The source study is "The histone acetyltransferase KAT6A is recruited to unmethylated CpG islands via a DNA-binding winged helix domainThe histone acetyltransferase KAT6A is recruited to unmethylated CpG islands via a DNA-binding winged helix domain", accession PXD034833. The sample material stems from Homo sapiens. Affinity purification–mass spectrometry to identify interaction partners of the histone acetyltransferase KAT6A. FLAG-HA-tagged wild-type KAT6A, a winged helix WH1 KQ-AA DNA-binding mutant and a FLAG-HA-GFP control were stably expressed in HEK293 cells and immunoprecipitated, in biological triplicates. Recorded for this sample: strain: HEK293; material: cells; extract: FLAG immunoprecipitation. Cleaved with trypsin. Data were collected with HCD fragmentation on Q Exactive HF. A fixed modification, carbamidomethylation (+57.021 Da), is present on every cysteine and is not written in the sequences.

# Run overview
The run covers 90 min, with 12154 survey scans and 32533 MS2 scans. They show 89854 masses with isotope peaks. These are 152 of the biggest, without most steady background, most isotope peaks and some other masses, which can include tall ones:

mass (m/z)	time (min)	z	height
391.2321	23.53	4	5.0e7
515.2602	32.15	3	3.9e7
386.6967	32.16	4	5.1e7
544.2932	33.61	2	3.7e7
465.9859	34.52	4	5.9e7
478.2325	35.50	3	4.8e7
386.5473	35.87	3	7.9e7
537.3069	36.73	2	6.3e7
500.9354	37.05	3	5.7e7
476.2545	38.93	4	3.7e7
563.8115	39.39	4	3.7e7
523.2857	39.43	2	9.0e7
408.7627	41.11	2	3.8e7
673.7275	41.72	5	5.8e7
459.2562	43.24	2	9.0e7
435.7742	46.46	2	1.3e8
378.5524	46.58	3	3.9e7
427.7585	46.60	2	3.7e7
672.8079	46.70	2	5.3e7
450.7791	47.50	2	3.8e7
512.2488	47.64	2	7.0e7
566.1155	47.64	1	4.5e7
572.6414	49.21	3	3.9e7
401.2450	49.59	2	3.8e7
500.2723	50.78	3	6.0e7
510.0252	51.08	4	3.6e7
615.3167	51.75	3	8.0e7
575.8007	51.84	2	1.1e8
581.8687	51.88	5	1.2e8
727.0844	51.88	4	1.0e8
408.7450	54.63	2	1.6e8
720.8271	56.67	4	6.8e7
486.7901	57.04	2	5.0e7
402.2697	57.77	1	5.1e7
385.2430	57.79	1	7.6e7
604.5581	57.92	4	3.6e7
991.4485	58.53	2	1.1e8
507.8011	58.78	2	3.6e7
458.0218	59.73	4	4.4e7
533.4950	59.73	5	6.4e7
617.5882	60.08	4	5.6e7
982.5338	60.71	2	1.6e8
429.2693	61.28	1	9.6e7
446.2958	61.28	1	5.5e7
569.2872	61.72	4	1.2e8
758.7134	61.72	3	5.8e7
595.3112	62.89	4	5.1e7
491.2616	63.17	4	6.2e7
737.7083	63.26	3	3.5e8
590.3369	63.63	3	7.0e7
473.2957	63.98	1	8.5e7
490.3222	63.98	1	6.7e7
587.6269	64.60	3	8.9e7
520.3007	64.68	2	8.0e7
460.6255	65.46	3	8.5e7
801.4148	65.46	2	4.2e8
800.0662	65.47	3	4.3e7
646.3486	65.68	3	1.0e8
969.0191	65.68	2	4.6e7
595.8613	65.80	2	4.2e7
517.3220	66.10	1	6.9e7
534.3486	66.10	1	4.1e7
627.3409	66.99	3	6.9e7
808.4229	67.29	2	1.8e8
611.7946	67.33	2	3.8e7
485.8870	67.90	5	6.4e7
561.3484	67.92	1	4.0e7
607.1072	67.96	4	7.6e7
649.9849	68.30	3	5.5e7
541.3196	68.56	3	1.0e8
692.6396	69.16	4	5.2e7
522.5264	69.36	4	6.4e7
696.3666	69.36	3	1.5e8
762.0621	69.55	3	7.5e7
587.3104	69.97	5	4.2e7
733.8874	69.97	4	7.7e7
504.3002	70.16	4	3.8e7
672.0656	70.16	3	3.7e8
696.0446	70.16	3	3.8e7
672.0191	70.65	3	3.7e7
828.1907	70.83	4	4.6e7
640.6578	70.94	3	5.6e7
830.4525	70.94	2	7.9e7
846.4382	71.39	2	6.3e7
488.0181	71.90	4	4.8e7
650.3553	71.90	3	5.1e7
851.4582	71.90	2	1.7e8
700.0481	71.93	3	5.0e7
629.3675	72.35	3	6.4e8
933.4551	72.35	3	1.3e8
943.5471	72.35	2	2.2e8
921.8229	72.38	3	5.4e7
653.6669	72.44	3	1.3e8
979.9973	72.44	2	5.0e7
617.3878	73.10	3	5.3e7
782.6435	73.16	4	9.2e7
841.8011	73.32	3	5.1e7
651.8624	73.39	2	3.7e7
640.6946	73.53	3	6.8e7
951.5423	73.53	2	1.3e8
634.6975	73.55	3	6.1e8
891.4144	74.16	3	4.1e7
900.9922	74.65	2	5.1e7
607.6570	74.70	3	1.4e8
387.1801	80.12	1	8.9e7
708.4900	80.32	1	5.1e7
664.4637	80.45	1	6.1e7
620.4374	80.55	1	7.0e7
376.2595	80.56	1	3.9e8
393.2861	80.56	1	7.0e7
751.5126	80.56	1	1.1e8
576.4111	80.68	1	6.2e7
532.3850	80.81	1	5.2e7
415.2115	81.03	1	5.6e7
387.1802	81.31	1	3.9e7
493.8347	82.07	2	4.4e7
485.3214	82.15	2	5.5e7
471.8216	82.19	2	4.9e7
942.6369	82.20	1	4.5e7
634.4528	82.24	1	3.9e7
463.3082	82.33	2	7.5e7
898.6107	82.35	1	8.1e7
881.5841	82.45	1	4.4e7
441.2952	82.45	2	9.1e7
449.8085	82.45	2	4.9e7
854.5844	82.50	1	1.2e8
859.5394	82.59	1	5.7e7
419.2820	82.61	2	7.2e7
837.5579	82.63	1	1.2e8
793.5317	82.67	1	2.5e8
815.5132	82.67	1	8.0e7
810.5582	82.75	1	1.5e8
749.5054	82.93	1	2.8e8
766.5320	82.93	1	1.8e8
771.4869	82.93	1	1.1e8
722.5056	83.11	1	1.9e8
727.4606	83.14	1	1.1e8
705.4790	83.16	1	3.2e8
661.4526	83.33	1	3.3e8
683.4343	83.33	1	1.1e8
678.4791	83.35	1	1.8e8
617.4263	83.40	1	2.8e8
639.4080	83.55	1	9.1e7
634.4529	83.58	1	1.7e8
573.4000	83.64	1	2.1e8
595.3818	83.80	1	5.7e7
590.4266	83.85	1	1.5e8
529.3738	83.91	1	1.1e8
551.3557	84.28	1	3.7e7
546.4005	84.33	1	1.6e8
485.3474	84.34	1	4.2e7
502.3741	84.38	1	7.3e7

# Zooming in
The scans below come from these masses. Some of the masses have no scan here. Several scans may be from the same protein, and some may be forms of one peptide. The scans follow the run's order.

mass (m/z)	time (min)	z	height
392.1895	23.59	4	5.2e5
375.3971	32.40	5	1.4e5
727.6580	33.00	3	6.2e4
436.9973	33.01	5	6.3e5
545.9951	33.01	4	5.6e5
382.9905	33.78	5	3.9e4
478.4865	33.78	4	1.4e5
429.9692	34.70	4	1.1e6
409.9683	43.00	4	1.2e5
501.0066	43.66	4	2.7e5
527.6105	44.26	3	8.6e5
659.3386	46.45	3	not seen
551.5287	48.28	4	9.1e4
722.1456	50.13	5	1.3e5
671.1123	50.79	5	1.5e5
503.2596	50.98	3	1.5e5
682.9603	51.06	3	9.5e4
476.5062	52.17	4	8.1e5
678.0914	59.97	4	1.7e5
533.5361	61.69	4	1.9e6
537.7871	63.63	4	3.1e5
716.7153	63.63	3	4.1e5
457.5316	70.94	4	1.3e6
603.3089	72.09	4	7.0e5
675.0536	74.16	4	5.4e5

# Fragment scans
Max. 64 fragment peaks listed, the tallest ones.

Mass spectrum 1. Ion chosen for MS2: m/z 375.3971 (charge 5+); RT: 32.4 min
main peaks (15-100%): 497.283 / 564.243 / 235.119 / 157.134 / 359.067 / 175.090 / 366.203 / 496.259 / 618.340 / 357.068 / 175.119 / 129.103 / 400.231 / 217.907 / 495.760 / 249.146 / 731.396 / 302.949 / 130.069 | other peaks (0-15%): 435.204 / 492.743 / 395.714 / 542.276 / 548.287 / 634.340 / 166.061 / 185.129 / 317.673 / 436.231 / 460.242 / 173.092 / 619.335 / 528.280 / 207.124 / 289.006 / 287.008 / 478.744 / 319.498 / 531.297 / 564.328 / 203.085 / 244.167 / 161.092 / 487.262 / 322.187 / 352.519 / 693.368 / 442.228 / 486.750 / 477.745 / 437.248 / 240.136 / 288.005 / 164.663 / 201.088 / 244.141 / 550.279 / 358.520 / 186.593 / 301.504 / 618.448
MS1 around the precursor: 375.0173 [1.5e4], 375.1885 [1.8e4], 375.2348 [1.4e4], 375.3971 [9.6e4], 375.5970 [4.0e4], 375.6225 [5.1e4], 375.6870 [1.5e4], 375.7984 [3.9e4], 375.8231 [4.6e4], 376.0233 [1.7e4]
Matched peaks: 175.119: y1+, 322.187: y2+, 436.231: y3+, 564.328: y4+, 693.368: y5+, 395.714: y6++, 244.141: b2+, 492.743: b9++, 542.276: b10++
Peptide candidates:
1) RSEGGHRGFVPEKNFR 90%
Source protein: Thyroid hormone receptor-associated protein 3 (THRAP3, Q9Y2W1)

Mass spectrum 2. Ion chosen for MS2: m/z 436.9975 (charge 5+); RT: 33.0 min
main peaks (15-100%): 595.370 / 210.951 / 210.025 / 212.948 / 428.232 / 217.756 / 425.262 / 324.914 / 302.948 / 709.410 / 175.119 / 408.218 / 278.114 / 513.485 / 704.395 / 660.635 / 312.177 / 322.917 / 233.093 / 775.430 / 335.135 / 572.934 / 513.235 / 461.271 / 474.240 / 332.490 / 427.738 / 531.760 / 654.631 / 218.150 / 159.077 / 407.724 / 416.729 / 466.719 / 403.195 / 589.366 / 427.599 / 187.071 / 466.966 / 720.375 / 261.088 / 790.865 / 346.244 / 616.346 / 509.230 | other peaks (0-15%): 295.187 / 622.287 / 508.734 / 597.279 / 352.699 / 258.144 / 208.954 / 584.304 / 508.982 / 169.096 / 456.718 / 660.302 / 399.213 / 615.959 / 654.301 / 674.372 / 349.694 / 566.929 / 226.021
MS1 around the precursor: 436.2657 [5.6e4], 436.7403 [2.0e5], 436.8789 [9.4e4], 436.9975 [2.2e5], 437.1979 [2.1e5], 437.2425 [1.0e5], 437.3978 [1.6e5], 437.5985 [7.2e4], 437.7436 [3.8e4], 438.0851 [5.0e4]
Matched peaks: 218.150: y2+, 346.244: y3+, 461.271: y4+, 589.366: y5+, 295.187: y5++, 704.395: y6+, 352.699: y6++, 416.729: y7++, 474.240: y8++, 531.760: y9++, 597.279: y10++, 572.934: y14+++, 660.302: y16+++, 407.724: y7-H2O++, 408.218: y7-NH3++, 660.635: y16+++ isotope
Peptide candidates:
1) MADFHKEEMDDQDKDKAK 99%
Source protein: Thyroid hormone receptor-associated protein 3 (THRAP3, Q9Y2W1)
Probably co-isolated: YNGLIHR/2 at m/z 436.74, with 175.119: y1+, 278.114: b2+, 312.177: y2+, 335.135: b3+, 425.262: y3+, 595.370: y5+, 709.410: y6+

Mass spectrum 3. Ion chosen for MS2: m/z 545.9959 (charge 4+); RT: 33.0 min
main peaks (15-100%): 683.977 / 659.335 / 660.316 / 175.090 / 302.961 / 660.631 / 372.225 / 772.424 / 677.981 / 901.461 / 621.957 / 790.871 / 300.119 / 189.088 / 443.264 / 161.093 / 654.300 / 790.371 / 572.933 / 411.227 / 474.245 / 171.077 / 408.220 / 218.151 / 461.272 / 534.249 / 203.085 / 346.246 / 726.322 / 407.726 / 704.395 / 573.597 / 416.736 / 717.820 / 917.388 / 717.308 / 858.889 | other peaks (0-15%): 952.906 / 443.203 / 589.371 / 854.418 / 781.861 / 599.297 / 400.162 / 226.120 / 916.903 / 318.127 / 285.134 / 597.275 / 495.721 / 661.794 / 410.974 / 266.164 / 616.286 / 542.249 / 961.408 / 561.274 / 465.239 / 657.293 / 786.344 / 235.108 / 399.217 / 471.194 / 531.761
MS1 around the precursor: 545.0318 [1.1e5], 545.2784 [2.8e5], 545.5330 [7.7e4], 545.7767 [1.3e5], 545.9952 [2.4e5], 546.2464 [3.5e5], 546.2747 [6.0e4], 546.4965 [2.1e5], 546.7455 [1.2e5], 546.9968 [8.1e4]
The same neutral mass as scan 2, at another charge and at about the same time. Shared peaks include scan 2's y4+, y5+, y6+, y7++, y8++, y9++, y10++ and y14+++.
Matched peaks: 218.151: y2+, 346.246: y3+, 461.272: y4+, 589.371: y5+, 704.395: y6+, 416.736: y7++, 474.245: y8++, 531.761: y9++, 597.275: y10++, 661.794: y11++, 726.322: y12++, 790.371: y13++, 858.889: y14++, 572.933: y14+++, 621.957: y15+++, 683.977: y17+++, 203.085: b2+, 443.264: y4-H2O+, 407.726: y7-H2O++, 408.220: y7-NH3++, 465.239: y8-H2O++, 717.308: y12-H2O++, 717.820: y12-NH3++, 781.861: y13-NH3++, 175.090: a2+, 266.164: internal-HK, 285.134: internal-FH, 372.225: internal-KDK, 400.162: internal-DFH, 790.871: y13++ isotope
Peptide candidates:
1) MADFHKEEMDDQDKDKAK 99%
Source protein: Thyroid hormone receptor-associated protein 3 (THRAP3, Q9Y2W1)

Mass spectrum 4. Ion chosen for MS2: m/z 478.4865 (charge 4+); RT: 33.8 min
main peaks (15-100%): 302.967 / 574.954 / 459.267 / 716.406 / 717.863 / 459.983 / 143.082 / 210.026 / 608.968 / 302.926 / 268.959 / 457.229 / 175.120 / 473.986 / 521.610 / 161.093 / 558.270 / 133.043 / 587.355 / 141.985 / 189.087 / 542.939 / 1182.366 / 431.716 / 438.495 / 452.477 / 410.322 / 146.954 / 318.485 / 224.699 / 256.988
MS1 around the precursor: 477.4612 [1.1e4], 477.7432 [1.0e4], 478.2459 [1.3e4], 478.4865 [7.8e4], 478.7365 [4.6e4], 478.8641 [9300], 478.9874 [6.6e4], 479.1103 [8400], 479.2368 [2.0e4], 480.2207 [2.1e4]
Matched peaks: 175.120: y1+, 459.267: y4+, 716.406: y6+, 717.863: y12++, 521.610: y13+++, 574.954: y14+++, 189.087: b2+, 161.093: a2+, 473.986: parent-H2O++++, 133.043: imm(C(cam))
Peptide candidates:
1) STCKGCMEKIEKGQVR 90%
Source protein: Poly [ADP-ribose] polymerase 1 (PARP1, P09874)

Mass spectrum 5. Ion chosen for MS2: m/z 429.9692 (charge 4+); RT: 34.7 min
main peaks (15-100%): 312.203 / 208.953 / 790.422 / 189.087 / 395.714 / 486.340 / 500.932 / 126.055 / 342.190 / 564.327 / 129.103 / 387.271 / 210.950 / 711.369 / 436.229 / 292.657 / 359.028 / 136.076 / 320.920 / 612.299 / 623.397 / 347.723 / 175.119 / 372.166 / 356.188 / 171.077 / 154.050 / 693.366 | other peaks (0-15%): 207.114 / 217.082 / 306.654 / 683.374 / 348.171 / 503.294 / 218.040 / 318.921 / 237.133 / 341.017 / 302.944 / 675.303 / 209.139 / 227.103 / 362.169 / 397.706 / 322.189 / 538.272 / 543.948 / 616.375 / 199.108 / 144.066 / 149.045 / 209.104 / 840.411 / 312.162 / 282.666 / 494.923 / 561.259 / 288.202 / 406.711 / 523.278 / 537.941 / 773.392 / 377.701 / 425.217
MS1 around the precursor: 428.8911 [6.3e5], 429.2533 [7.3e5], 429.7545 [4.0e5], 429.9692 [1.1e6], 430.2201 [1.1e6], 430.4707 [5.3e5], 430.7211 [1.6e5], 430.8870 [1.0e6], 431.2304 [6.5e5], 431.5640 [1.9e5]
Relative to scan 1, the neutral mass is about 156.10 Da lighter. The peaks in common include that scan's y1+, y2+, y3+, y4+, y5+ and y6++.
Matched peaks: 175.119: y1+, 322.189: y2+, 436.229: y3+, 564.327: y4+, 282.666: y4++, 693.366: y5+, 790.422: y6+, 395.714: y6++, 500.932: y13+++, 543.948: y14+++, 217.082: b2+, 773.392: y6-NH3+, 189.087: a2+
Peptide candidates:
1) SEGGHRGFVPEKNFR 99%
Source protein: Thyroid hormone receptor-associated protein 3 (THRAP3, Q9Y2W1)
Probably co-isolated: YAHVVLR/2 at m/z 429.25, with 288.202: y2+, 372.166: b3+, 387.271: y3+, 486.340: y4+, 623.397: y5+

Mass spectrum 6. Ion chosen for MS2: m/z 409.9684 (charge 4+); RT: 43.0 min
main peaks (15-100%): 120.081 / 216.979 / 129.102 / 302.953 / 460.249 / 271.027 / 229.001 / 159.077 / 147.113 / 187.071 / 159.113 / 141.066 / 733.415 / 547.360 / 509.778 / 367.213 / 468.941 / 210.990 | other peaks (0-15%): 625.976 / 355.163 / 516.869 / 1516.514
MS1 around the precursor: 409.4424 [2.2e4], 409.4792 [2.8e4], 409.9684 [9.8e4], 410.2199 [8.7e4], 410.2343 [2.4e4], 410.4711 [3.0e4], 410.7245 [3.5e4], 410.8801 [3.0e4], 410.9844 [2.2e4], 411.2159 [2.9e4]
Matched peaks: 147.113: y1+, 547.360: y5+, 733.415: y7+, 367.213: y7++, 460.249: y9++, 509.778: y10++, 129.102: y1-H2O+, 159.113: a2+, 120.081: imm(F)
Peptide candidates:
1) VSVGEFVGEGEGKSKK 90%
Source protein: Double-stranded RNA-binding protein Staufen homolog 1 (STAU1, O95793)

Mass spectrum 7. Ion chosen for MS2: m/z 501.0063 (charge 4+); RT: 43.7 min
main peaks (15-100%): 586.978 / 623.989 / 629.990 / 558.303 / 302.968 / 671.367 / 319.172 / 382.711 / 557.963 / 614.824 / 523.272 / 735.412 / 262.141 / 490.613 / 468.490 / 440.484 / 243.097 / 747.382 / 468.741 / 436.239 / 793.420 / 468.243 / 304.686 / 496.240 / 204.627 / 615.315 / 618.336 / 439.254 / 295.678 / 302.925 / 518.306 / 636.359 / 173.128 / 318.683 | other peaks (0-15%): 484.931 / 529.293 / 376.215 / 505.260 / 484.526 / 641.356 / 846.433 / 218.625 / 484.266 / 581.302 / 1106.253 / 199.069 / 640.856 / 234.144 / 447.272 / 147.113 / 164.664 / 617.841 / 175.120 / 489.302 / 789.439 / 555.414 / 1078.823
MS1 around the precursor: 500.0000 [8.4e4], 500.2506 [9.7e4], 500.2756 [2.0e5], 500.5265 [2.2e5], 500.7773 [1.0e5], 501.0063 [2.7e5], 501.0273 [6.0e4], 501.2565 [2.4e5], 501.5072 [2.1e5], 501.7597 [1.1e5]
Matched peaks: 175.120: y1+, 319.172: y3+, 447.272: y4+, 518.306: y5+, 614.824: y10++, 671.367: y11++, 735.412: y12++, 490.613: y12+++, 557.963: y14+++, 586.978: y15+++, 440.484: y15++++, 629.990: y16+++, 243.097: b2+
Peptide candidates:
1) [Acetyl]-AESSDKLYRVEYAKSGR 95%
Source protein: Poly [ADP-ribose] polymerase 1 (PARP1, P09874)
Probably co-isolated: ARAHSIQIM[Oxidation]KVEEIAASK/4 at m/z 500.28, with 147.113: y1+, 234.144: y2+, 436.239: b4+, 489.302: y5+, 523.272: b5+, 636.359: b6+

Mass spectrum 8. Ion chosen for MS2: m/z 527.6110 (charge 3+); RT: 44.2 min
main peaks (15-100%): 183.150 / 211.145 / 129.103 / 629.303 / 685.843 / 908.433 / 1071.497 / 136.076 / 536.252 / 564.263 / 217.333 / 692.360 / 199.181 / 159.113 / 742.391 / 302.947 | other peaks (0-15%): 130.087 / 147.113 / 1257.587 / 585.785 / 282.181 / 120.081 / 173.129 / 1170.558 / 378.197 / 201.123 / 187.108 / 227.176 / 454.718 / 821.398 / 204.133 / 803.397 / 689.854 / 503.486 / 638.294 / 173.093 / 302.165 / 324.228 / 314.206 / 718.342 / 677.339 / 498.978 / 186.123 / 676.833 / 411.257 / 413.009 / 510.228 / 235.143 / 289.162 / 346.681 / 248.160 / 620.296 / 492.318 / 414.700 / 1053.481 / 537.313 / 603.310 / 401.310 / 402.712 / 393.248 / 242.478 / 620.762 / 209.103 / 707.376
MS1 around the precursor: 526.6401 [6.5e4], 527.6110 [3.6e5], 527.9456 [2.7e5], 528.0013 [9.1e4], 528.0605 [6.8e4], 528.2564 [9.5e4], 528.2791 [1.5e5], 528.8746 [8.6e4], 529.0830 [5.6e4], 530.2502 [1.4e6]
Matched peaks: 147.113: y1+, 204.133: y2+, 378.197: y4+, 564.263: y6+, 692.360: y7+, 346.681: y7++, 821.398: y8+, 908.433: y9+, 454.718: y9++, 1071.497: y10+, 536.252: y10++, 1170.558: y11+, 585.785: y11++, 1257.587: y12+, 629.303: y12++, 685.843: y13++, 742.391: y14++, 211.145: b2+, 324.228: b3+, 411.257: b4+, 129.103: y1-H2O+, 130.087: y1-NH3+, 186.123: y2-H2O+, 187.108: y2-NH3+, 803.397: y8-H2O+, 1053.481: y10-H2O+, 620.296: y12-H2O++, 676.833: y13-H2O++, 677.339: y13-NH3++, 393.248: b4-H2O+, 492.318: b5-H2O+, 183.150: a2+, 173.129: internal-IS-CO, 199.181: internal-LI-CO, 201.123: internal-IS, 227.176: internal-LI, 314.206: internal-LIS, 136.076: imm(Y)
Peptide candidates:
1) PLISVYSEKGESSGK 90%
Source protein: Large ribosomal subunit protein uL4 (RPL4, P36578)

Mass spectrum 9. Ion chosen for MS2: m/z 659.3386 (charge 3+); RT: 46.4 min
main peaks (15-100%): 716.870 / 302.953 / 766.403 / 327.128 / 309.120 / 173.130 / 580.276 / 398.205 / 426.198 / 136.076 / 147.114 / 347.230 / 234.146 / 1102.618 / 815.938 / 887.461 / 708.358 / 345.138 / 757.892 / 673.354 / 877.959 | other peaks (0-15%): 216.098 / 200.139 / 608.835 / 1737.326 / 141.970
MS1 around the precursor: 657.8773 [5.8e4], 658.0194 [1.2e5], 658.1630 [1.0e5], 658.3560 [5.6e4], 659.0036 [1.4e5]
Matched peaks: 147.114: y1+, 234.146: y2+, 347.230: y3+, 1102.618: y10+, 608.835: y11++, 673.354: y12++, 716.870: y13++, 766.403: y14++, 815.938: y15++, 345.138: b3+, 708.358: y13-NH3++, 757.892: y14-NH3++, 327.128: b3-H2O+, 426.198: b4-H2O+, 216.098: internal-SQ
Peptide candidates:
1) ESQVVSENGQEKVVDLSK via the M+1 peak 99%
Source protein: Chromodomain-helicase-DNA-binding protein 7 (CHD7, Q9P2D1)

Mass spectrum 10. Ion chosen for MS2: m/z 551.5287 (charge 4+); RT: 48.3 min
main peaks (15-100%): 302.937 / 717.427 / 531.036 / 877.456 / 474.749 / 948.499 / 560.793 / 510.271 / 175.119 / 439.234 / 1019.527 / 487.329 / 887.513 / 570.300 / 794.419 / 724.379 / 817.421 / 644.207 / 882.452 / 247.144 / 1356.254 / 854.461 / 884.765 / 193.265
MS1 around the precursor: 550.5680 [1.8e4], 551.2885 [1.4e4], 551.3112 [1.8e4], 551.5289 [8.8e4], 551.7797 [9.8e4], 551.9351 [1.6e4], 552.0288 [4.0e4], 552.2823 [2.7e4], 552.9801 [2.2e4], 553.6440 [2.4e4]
Matched peaks: 175.119: y1+, 487.329: y4+, 717.427: y6+, 877.456: y7+, 439.234: y7++, 948.499: y8+, 474.749: y8++, 1019.527: y9+, 510.271: y9++, 560.793: y10++, 724.379: b6+, 882.452: b8+, 247.144: internal-VF
Peptide candidates:
1) TGYRVFSANSTAACTELAKR 90%
Source protein: Phosphoribosyl pyrophosphate synthase-associated protein 1 (PRPSAP1, Q14558)

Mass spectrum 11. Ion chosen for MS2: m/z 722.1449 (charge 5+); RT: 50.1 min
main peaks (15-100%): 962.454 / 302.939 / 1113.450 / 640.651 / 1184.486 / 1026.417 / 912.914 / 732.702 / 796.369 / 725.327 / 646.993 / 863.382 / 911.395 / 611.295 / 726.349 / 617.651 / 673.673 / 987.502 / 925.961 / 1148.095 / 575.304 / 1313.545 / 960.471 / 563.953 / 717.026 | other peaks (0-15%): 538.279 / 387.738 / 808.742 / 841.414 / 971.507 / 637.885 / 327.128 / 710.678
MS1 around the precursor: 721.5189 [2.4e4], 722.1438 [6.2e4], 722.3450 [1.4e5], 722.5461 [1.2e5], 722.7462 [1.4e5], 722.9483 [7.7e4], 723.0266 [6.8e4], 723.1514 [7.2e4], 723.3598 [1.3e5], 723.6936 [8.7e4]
Matched peaks: 611.295: y4+, 725.327: y5+, 796.369: y6+, 911.395: y7+, 1026.417: y8+, 1113.450: y9+, 1184.486: y10+, 1313.545: y11+, 925.961: b17++, 617.651: b17+++, 960.471: b18-H2O++
Peptide candidates:
1) VRLHSHDIKYGSGSGQQSVTGVEASDDANSYWR 90%
Source protein: Stromal cell-derived factor 2-like protein 1 (SDF2L1, Q9HCN8)

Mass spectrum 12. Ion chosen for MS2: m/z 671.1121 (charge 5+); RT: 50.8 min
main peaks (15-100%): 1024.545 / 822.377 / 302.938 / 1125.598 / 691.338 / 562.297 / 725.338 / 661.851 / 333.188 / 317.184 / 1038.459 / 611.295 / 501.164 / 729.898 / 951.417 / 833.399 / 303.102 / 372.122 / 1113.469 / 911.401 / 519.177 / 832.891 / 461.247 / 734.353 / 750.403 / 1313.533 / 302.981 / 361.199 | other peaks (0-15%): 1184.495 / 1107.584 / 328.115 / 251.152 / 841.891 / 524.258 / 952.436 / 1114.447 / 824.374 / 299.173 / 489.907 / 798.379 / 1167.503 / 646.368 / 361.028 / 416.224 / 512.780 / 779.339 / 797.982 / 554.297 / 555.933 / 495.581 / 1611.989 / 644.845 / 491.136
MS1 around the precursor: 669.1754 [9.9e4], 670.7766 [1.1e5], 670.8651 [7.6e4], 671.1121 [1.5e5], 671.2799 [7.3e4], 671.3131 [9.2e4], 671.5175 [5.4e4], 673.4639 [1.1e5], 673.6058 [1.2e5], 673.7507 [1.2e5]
Compared with scan 11, this peptide measures about 255.16 Da lighter. Shared peaks include that scan's y4+, y5+, y7+, y9+, y10+ and y11+. Shifted by that mass, divided by the ion's charge: that scan's b17++ to 798.379 (b15++ here).
Matched peaks: 361.199: y2+, 524.258: y3+, 611.295: y4+, 725.338: y5+, 911.401: y7+, 1113.469: y9+, 1184.495: y10+, 1313.533: y11+, 251.152: b2+, 416.224: b7++, 734.353: b14++, 489.907: b14+++, 798.379: b15++, 841.891: b16++, 779.339: y6-NH3+, 832.891: b16-H2O++, 833.399: b16-NH3++
Peptide candidates:
1) LHSHDIKYGSGSGQQSVTGVEASDDANSYWR 90%
Source protein: Stromal cell-derived factor 2-like protein 1 (SDF2L1, Q9HCN8)

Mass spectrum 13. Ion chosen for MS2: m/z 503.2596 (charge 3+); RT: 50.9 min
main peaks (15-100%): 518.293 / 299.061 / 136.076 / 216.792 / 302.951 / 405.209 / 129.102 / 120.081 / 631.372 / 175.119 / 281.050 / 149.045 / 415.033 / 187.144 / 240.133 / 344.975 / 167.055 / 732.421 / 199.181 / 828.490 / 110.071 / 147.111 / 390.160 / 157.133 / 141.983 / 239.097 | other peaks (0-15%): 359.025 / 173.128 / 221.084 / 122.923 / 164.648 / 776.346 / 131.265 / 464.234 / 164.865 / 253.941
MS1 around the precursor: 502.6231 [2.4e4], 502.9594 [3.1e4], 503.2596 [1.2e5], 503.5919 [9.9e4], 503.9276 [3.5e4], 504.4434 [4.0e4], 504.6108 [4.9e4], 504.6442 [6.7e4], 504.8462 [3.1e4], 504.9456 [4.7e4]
Matched peaks: 175.119: y1+, 405.209: y3+, 518.293: y4+, 631.372: y5+, 732.421: y6+, 776.346: b6+, 240.133: b2-H2O+, 136.076: imm(Y)
Peptide candidates:
1) EKEPEYTLLTER 90%
Source protein: Double-stranded RNA-binding protein Staufen homolog 1 (STAU1, O95793)

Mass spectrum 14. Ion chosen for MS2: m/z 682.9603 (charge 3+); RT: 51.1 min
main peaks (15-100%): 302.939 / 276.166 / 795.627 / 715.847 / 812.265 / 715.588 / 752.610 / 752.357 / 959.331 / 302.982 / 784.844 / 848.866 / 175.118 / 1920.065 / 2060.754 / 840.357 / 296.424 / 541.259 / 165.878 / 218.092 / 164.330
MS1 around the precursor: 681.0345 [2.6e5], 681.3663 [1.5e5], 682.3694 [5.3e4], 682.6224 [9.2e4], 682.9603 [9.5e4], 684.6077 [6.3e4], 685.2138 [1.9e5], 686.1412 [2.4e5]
Matched peaks: 175.118: y1+, 276.166: y2+, 541.259: y8++, 784.844: y12++, 848.866: y13++, 840.357: y13-NH3++
Peptide candidates:
1) DSFQENEDGYRWQDTR via the M+1 peak 90%
Source protein: Terminal uridylyltransferase 7 (TUT7, Q5VYS8)

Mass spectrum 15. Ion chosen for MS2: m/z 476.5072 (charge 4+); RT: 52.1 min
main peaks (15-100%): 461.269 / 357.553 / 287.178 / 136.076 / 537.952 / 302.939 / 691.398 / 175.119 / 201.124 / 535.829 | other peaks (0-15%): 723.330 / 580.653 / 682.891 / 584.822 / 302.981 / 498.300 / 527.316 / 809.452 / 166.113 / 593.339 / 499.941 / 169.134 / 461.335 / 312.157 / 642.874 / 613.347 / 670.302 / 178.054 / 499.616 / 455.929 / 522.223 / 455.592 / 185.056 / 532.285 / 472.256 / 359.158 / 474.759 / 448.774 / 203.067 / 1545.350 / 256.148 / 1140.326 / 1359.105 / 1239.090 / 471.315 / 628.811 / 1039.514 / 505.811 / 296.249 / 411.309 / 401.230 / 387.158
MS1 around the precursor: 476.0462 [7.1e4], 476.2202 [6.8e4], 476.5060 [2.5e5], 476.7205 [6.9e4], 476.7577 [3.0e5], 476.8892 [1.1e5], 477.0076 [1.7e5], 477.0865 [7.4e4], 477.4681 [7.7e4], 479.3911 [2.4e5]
Matched peaks: 175.119: y1+, 166.113: y2++, 287.178: y4++, 401.230: y6++, 535.829: y8++, 357.553: y8+++, 593.339: y9++, 642.874: y10++, 691.398: y11++, 461.269: y11+++, 499.616: y12+++, 537.952: y13+++, 580.653: y14+++, 522.223: b4+, 527.316: y8-NH3++, 584.822: y9-NH3++, 682.891: y11-NH3++, 472.256: parent-NH3++++, 312.157: internal-DPV, 359.158: internal-KDD, 498.300: internal-DLRL, 136.076: imm(Y)
Peptide candidates:
1) YKDDPVDLRLDIERR 99%
Source protein: Thyroid hormone receptor-associated protein 3 (THRAP3, Q9Y2W1)

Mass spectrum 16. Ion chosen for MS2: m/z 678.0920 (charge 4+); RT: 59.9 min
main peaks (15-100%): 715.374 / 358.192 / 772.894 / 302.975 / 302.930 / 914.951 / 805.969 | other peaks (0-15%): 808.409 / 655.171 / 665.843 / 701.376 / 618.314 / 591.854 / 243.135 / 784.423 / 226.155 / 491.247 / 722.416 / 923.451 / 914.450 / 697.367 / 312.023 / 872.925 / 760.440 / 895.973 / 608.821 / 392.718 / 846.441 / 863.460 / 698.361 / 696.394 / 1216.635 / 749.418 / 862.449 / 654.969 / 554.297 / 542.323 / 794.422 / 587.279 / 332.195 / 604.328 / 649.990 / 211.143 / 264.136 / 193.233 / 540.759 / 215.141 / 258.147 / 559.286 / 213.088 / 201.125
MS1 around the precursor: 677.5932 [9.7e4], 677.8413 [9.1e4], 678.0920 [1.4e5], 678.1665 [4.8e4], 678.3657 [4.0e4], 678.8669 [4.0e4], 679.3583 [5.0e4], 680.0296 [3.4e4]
Matched peaks: 332.195: y3+, 618.314: y6+, 715.374: y7+, 358.192: y7++, 862.449: y8+, 559.286: b10++, 1216.635: b11+, 608.821: b11++, 665.843: b12++, 772.894: b14++, 808.409: b15++, 872.925: b16++, 923.451: b17++, 258.147: y2-NH3+, 697.367: y7-H2O+, 698.361: y7-NH3+, 587.279: b6-NH3+, 914.450: b17-H2O++, 914.951: b17-NH3++, 201.125: internal-LS, 215.141: internal-EL-CO, 243.135: internal-EL, 863.460: y8+ isotope
Peptide candidates:
1) SKGLSMDRELVNVDAETFPGTQGQK via the M+2 peak 90%
Source protein: G-protein coupled receptor-associated sorting protein 2 (GPRASP2, Q96D09)

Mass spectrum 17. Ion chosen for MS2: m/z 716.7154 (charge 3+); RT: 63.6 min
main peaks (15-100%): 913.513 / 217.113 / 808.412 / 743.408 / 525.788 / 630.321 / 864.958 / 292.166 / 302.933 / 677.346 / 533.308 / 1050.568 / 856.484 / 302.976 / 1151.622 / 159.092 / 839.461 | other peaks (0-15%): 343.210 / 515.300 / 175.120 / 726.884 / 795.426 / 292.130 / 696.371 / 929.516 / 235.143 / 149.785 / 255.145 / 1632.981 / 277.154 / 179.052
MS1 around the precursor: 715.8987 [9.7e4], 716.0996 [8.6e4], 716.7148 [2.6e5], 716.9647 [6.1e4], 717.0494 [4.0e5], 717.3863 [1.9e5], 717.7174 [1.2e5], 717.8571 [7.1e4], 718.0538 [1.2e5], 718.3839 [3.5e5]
Matched peaks: 175.120: y1+, 343.210: y3+, 630.321: y6+, 743.408: y7+, 856.484: y8+, 913.513: y9+, 1050.568: y10+, 525.788: y10++, 1151.622: y11+, 677.346: y13++, 726.884: y14++, 808.412: y15++, 864.958: y16++, 292.130: b3+, 533.308: b5+, 696.371: b6+, 795.426: b7+, 255.145: y2-NH3+, 839.461: y8-NH3+, 515.300: b5-H2O+, 277.154: internal-IY, 292.166: internal-YK
Peptide candidates:
1) GAYKIYVMATHGILSAEAPR 99%
Source protein: Phosphoribosyl pyrophosphate synthase-associated protein 1 (PRPSAP1, Q14558)

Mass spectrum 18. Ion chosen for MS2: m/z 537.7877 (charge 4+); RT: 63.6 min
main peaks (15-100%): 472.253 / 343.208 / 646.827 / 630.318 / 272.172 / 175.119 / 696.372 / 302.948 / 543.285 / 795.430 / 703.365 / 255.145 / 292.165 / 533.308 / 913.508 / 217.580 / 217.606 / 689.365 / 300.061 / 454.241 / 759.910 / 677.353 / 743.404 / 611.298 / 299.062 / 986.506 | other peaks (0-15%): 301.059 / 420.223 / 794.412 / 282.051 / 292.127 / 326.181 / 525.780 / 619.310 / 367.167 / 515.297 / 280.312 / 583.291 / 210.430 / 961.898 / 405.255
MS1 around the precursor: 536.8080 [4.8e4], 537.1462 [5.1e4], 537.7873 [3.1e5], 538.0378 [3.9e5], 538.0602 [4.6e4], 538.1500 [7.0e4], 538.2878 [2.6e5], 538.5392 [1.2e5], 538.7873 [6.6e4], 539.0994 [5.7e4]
The same neutral mass as scan 17, at another charge and at about the same time. The peaks in common include scan 17's b7+, y1+, y3+, y6+, y7+, y9+, y10++ and y13++.
Matched peaks: 175.119: y1+, 272.172: y2+, 343.208: y3+, 472.253: y4+, 543.285: y5+, 630.318: y6+, 743.404: y7+, 913.508: y9+, 525.780: y10++, 677.353: y13++, 292.127: b3+, 420.223: b4+, 533.308: b5+, 696.372: b6+, 795.430: b7+, 646.827: b12++, 703.365: b13++, 759.910: b14++, 255.145: y2-NH3+, 326.181: y3-NH3+, 454.241: y4-H2O+, 515.297: b5-H2O+, 794.412: b15-H2O++, 292.165: internal-YK
Peptide candidates:
1) GAYKIYVMATHGILSAEAPR 99%
Source protein: Phosphoribosyl pyrophosphate synthase-associated protein 1 (PRPSAP1, Q14558)

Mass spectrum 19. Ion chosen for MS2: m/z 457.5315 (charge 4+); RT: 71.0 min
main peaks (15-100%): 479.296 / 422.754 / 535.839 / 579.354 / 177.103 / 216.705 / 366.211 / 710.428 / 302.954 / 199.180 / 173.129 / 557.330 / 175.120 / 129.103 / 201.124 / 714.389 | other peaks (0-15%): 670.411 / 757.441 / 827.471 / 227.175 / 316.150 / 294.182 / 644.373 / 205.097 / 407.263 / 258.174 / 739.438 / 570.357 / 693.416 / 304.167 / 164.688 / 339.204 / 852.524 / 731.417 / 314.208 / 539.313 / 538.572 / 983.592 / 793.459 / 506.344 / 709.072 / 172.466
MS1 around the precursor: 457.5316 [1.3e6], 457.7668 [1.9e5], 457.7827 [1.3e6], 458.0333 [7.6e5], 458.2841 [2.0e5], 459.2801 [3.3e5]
Matched peaks: 175.120: y1+, 258.174: y4++, 731.417: y6+, 366.211: y6++, 422.754: y7++, 479.296: y8++, 535.839: y9++, 579.354: y10++, 693.416: y12++, 793.459: y14++, 557.330: b5+, 670.411: b6+, 757.441: b7+, 714.389: y6-NH3+, 827.471: y7-NH3+, 539.313: b5-H2O+, 739.438: b7-H2O+, 852.524: b8-H2O+, 173.129: internal-TV-CO, 199.180: internal-LI-CO, 201.124: internal-TV, 227.175: internal-LI, 314.208: internal-ISL, 316.150: internal-TVD
Peptide candidates:
1) IKTVDISLILSEAIRR 99%
Source protein: Phosphoribosyl pyrophosphate synthase-associated protein 1 (PRPSAP1, Q14558)

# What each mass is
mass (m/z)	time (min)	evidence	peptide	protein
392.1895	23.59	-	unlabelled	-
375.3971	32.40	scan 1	RSEGGHRGFVPEKNFR	THRAP3
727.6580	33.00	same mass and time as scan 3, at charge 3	MADFHKEEMDDQDKDKAK	THRAP3
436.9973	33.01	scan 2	MADFHKEEMDDQDKDKAK	THRAP3
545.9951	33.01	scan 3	MADFHKEEMDDQDKDKAK	THRAP3
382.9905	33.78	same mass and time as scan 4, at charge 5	STCKGCMEKIEKGQVR	PARP1
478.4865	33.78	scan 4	STCKGCMEKIEKGQVR	PARP1
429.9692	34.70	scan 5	SEGGHRGFVPEKNFR	THRAP3
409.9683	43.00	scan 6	VSVGEFVGEGEGKSKK	STAU1
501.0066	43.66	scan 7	[Acetyl]-AESSDKLYRVEYAKSGR	PARP1
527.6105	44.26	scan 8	PLISVYSEKGESSGK	RPL4
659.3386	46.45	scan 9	ESQVVSENGQEKVVDLSK via the M+1 peak	CHD7
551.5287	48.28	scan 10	TGYRVFSANSTAACTELAKR	PRPSAP1
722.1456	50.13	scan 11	VRLHSHDIKYGSGSGQQSVTGVEASDDANSYWR	SDF2L1
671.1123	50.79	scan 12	LHSHDIKYGSGSGQQSVTGVEASDDANSYWR	SDF2L1
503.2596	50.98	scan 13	EKEPEYTLLTER	STAU1
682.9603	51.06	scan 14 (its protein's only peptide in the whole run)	DSFQENEDGYRWQDTR via the M+1 peak	TUT7 (rests on one peptide)
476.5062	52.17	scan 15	YKDDPVDLRLDIERR	THRAP3
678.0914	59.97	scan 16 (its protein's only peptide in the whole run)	SKGLSMDRELVNVDAETFPGTQGQK via the M+2 peak	GPRASP2 (rests on one peptide)
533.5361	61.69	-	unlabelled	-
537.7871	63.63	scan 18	GAYKIYVMATHGILSAEAPR	PRPSAP1
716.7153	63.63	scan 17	GAYKIYVMATHGILSAEAPR	PRPSAP1
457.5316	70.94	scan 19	IKTVDISLILSEAIRR	PRPSAP1
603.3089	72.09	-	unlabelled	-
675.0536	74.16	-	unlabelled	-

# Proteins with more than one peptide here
- Scans 1, 2, 3, 5 and 15: 4 peptides of Thyroid hormone receptor-associated protein 3 (THRAP3, Q9Y2W1). These scans cover residues 422-439, 507-522 and 710-724 of its 955 residues.
- Scans 4 and 7: 2 peptides of Poly [ADP-ribose] polymerase 1 (PARP1, P09874). These scans cover residues 2-18 and 123-138 of its 1014 residues.
- Scans 6 and 13: 2 peptides of Double-stranded RNA-binding protein Staufen homolog 1 (STAU1, O95793). These scans cover residues 220-235 and 300-311 of its 577 residues.
- Scans 10, 17, 18 and 19: 3 peptides of Phosphoribosyl pyrophosphate synthase-associated protein 1 (PRPSAP1, Q14558). These scans cover residues 6-25, 276-295 and 323-338 of its 356 residues.
- Scans 11 and 12: 2 peptides of Stromal cell-derived factor 2-like protein 1 (SDF2L1, Q9HCN8). These scans cover residues 51-83 of its 221 residues.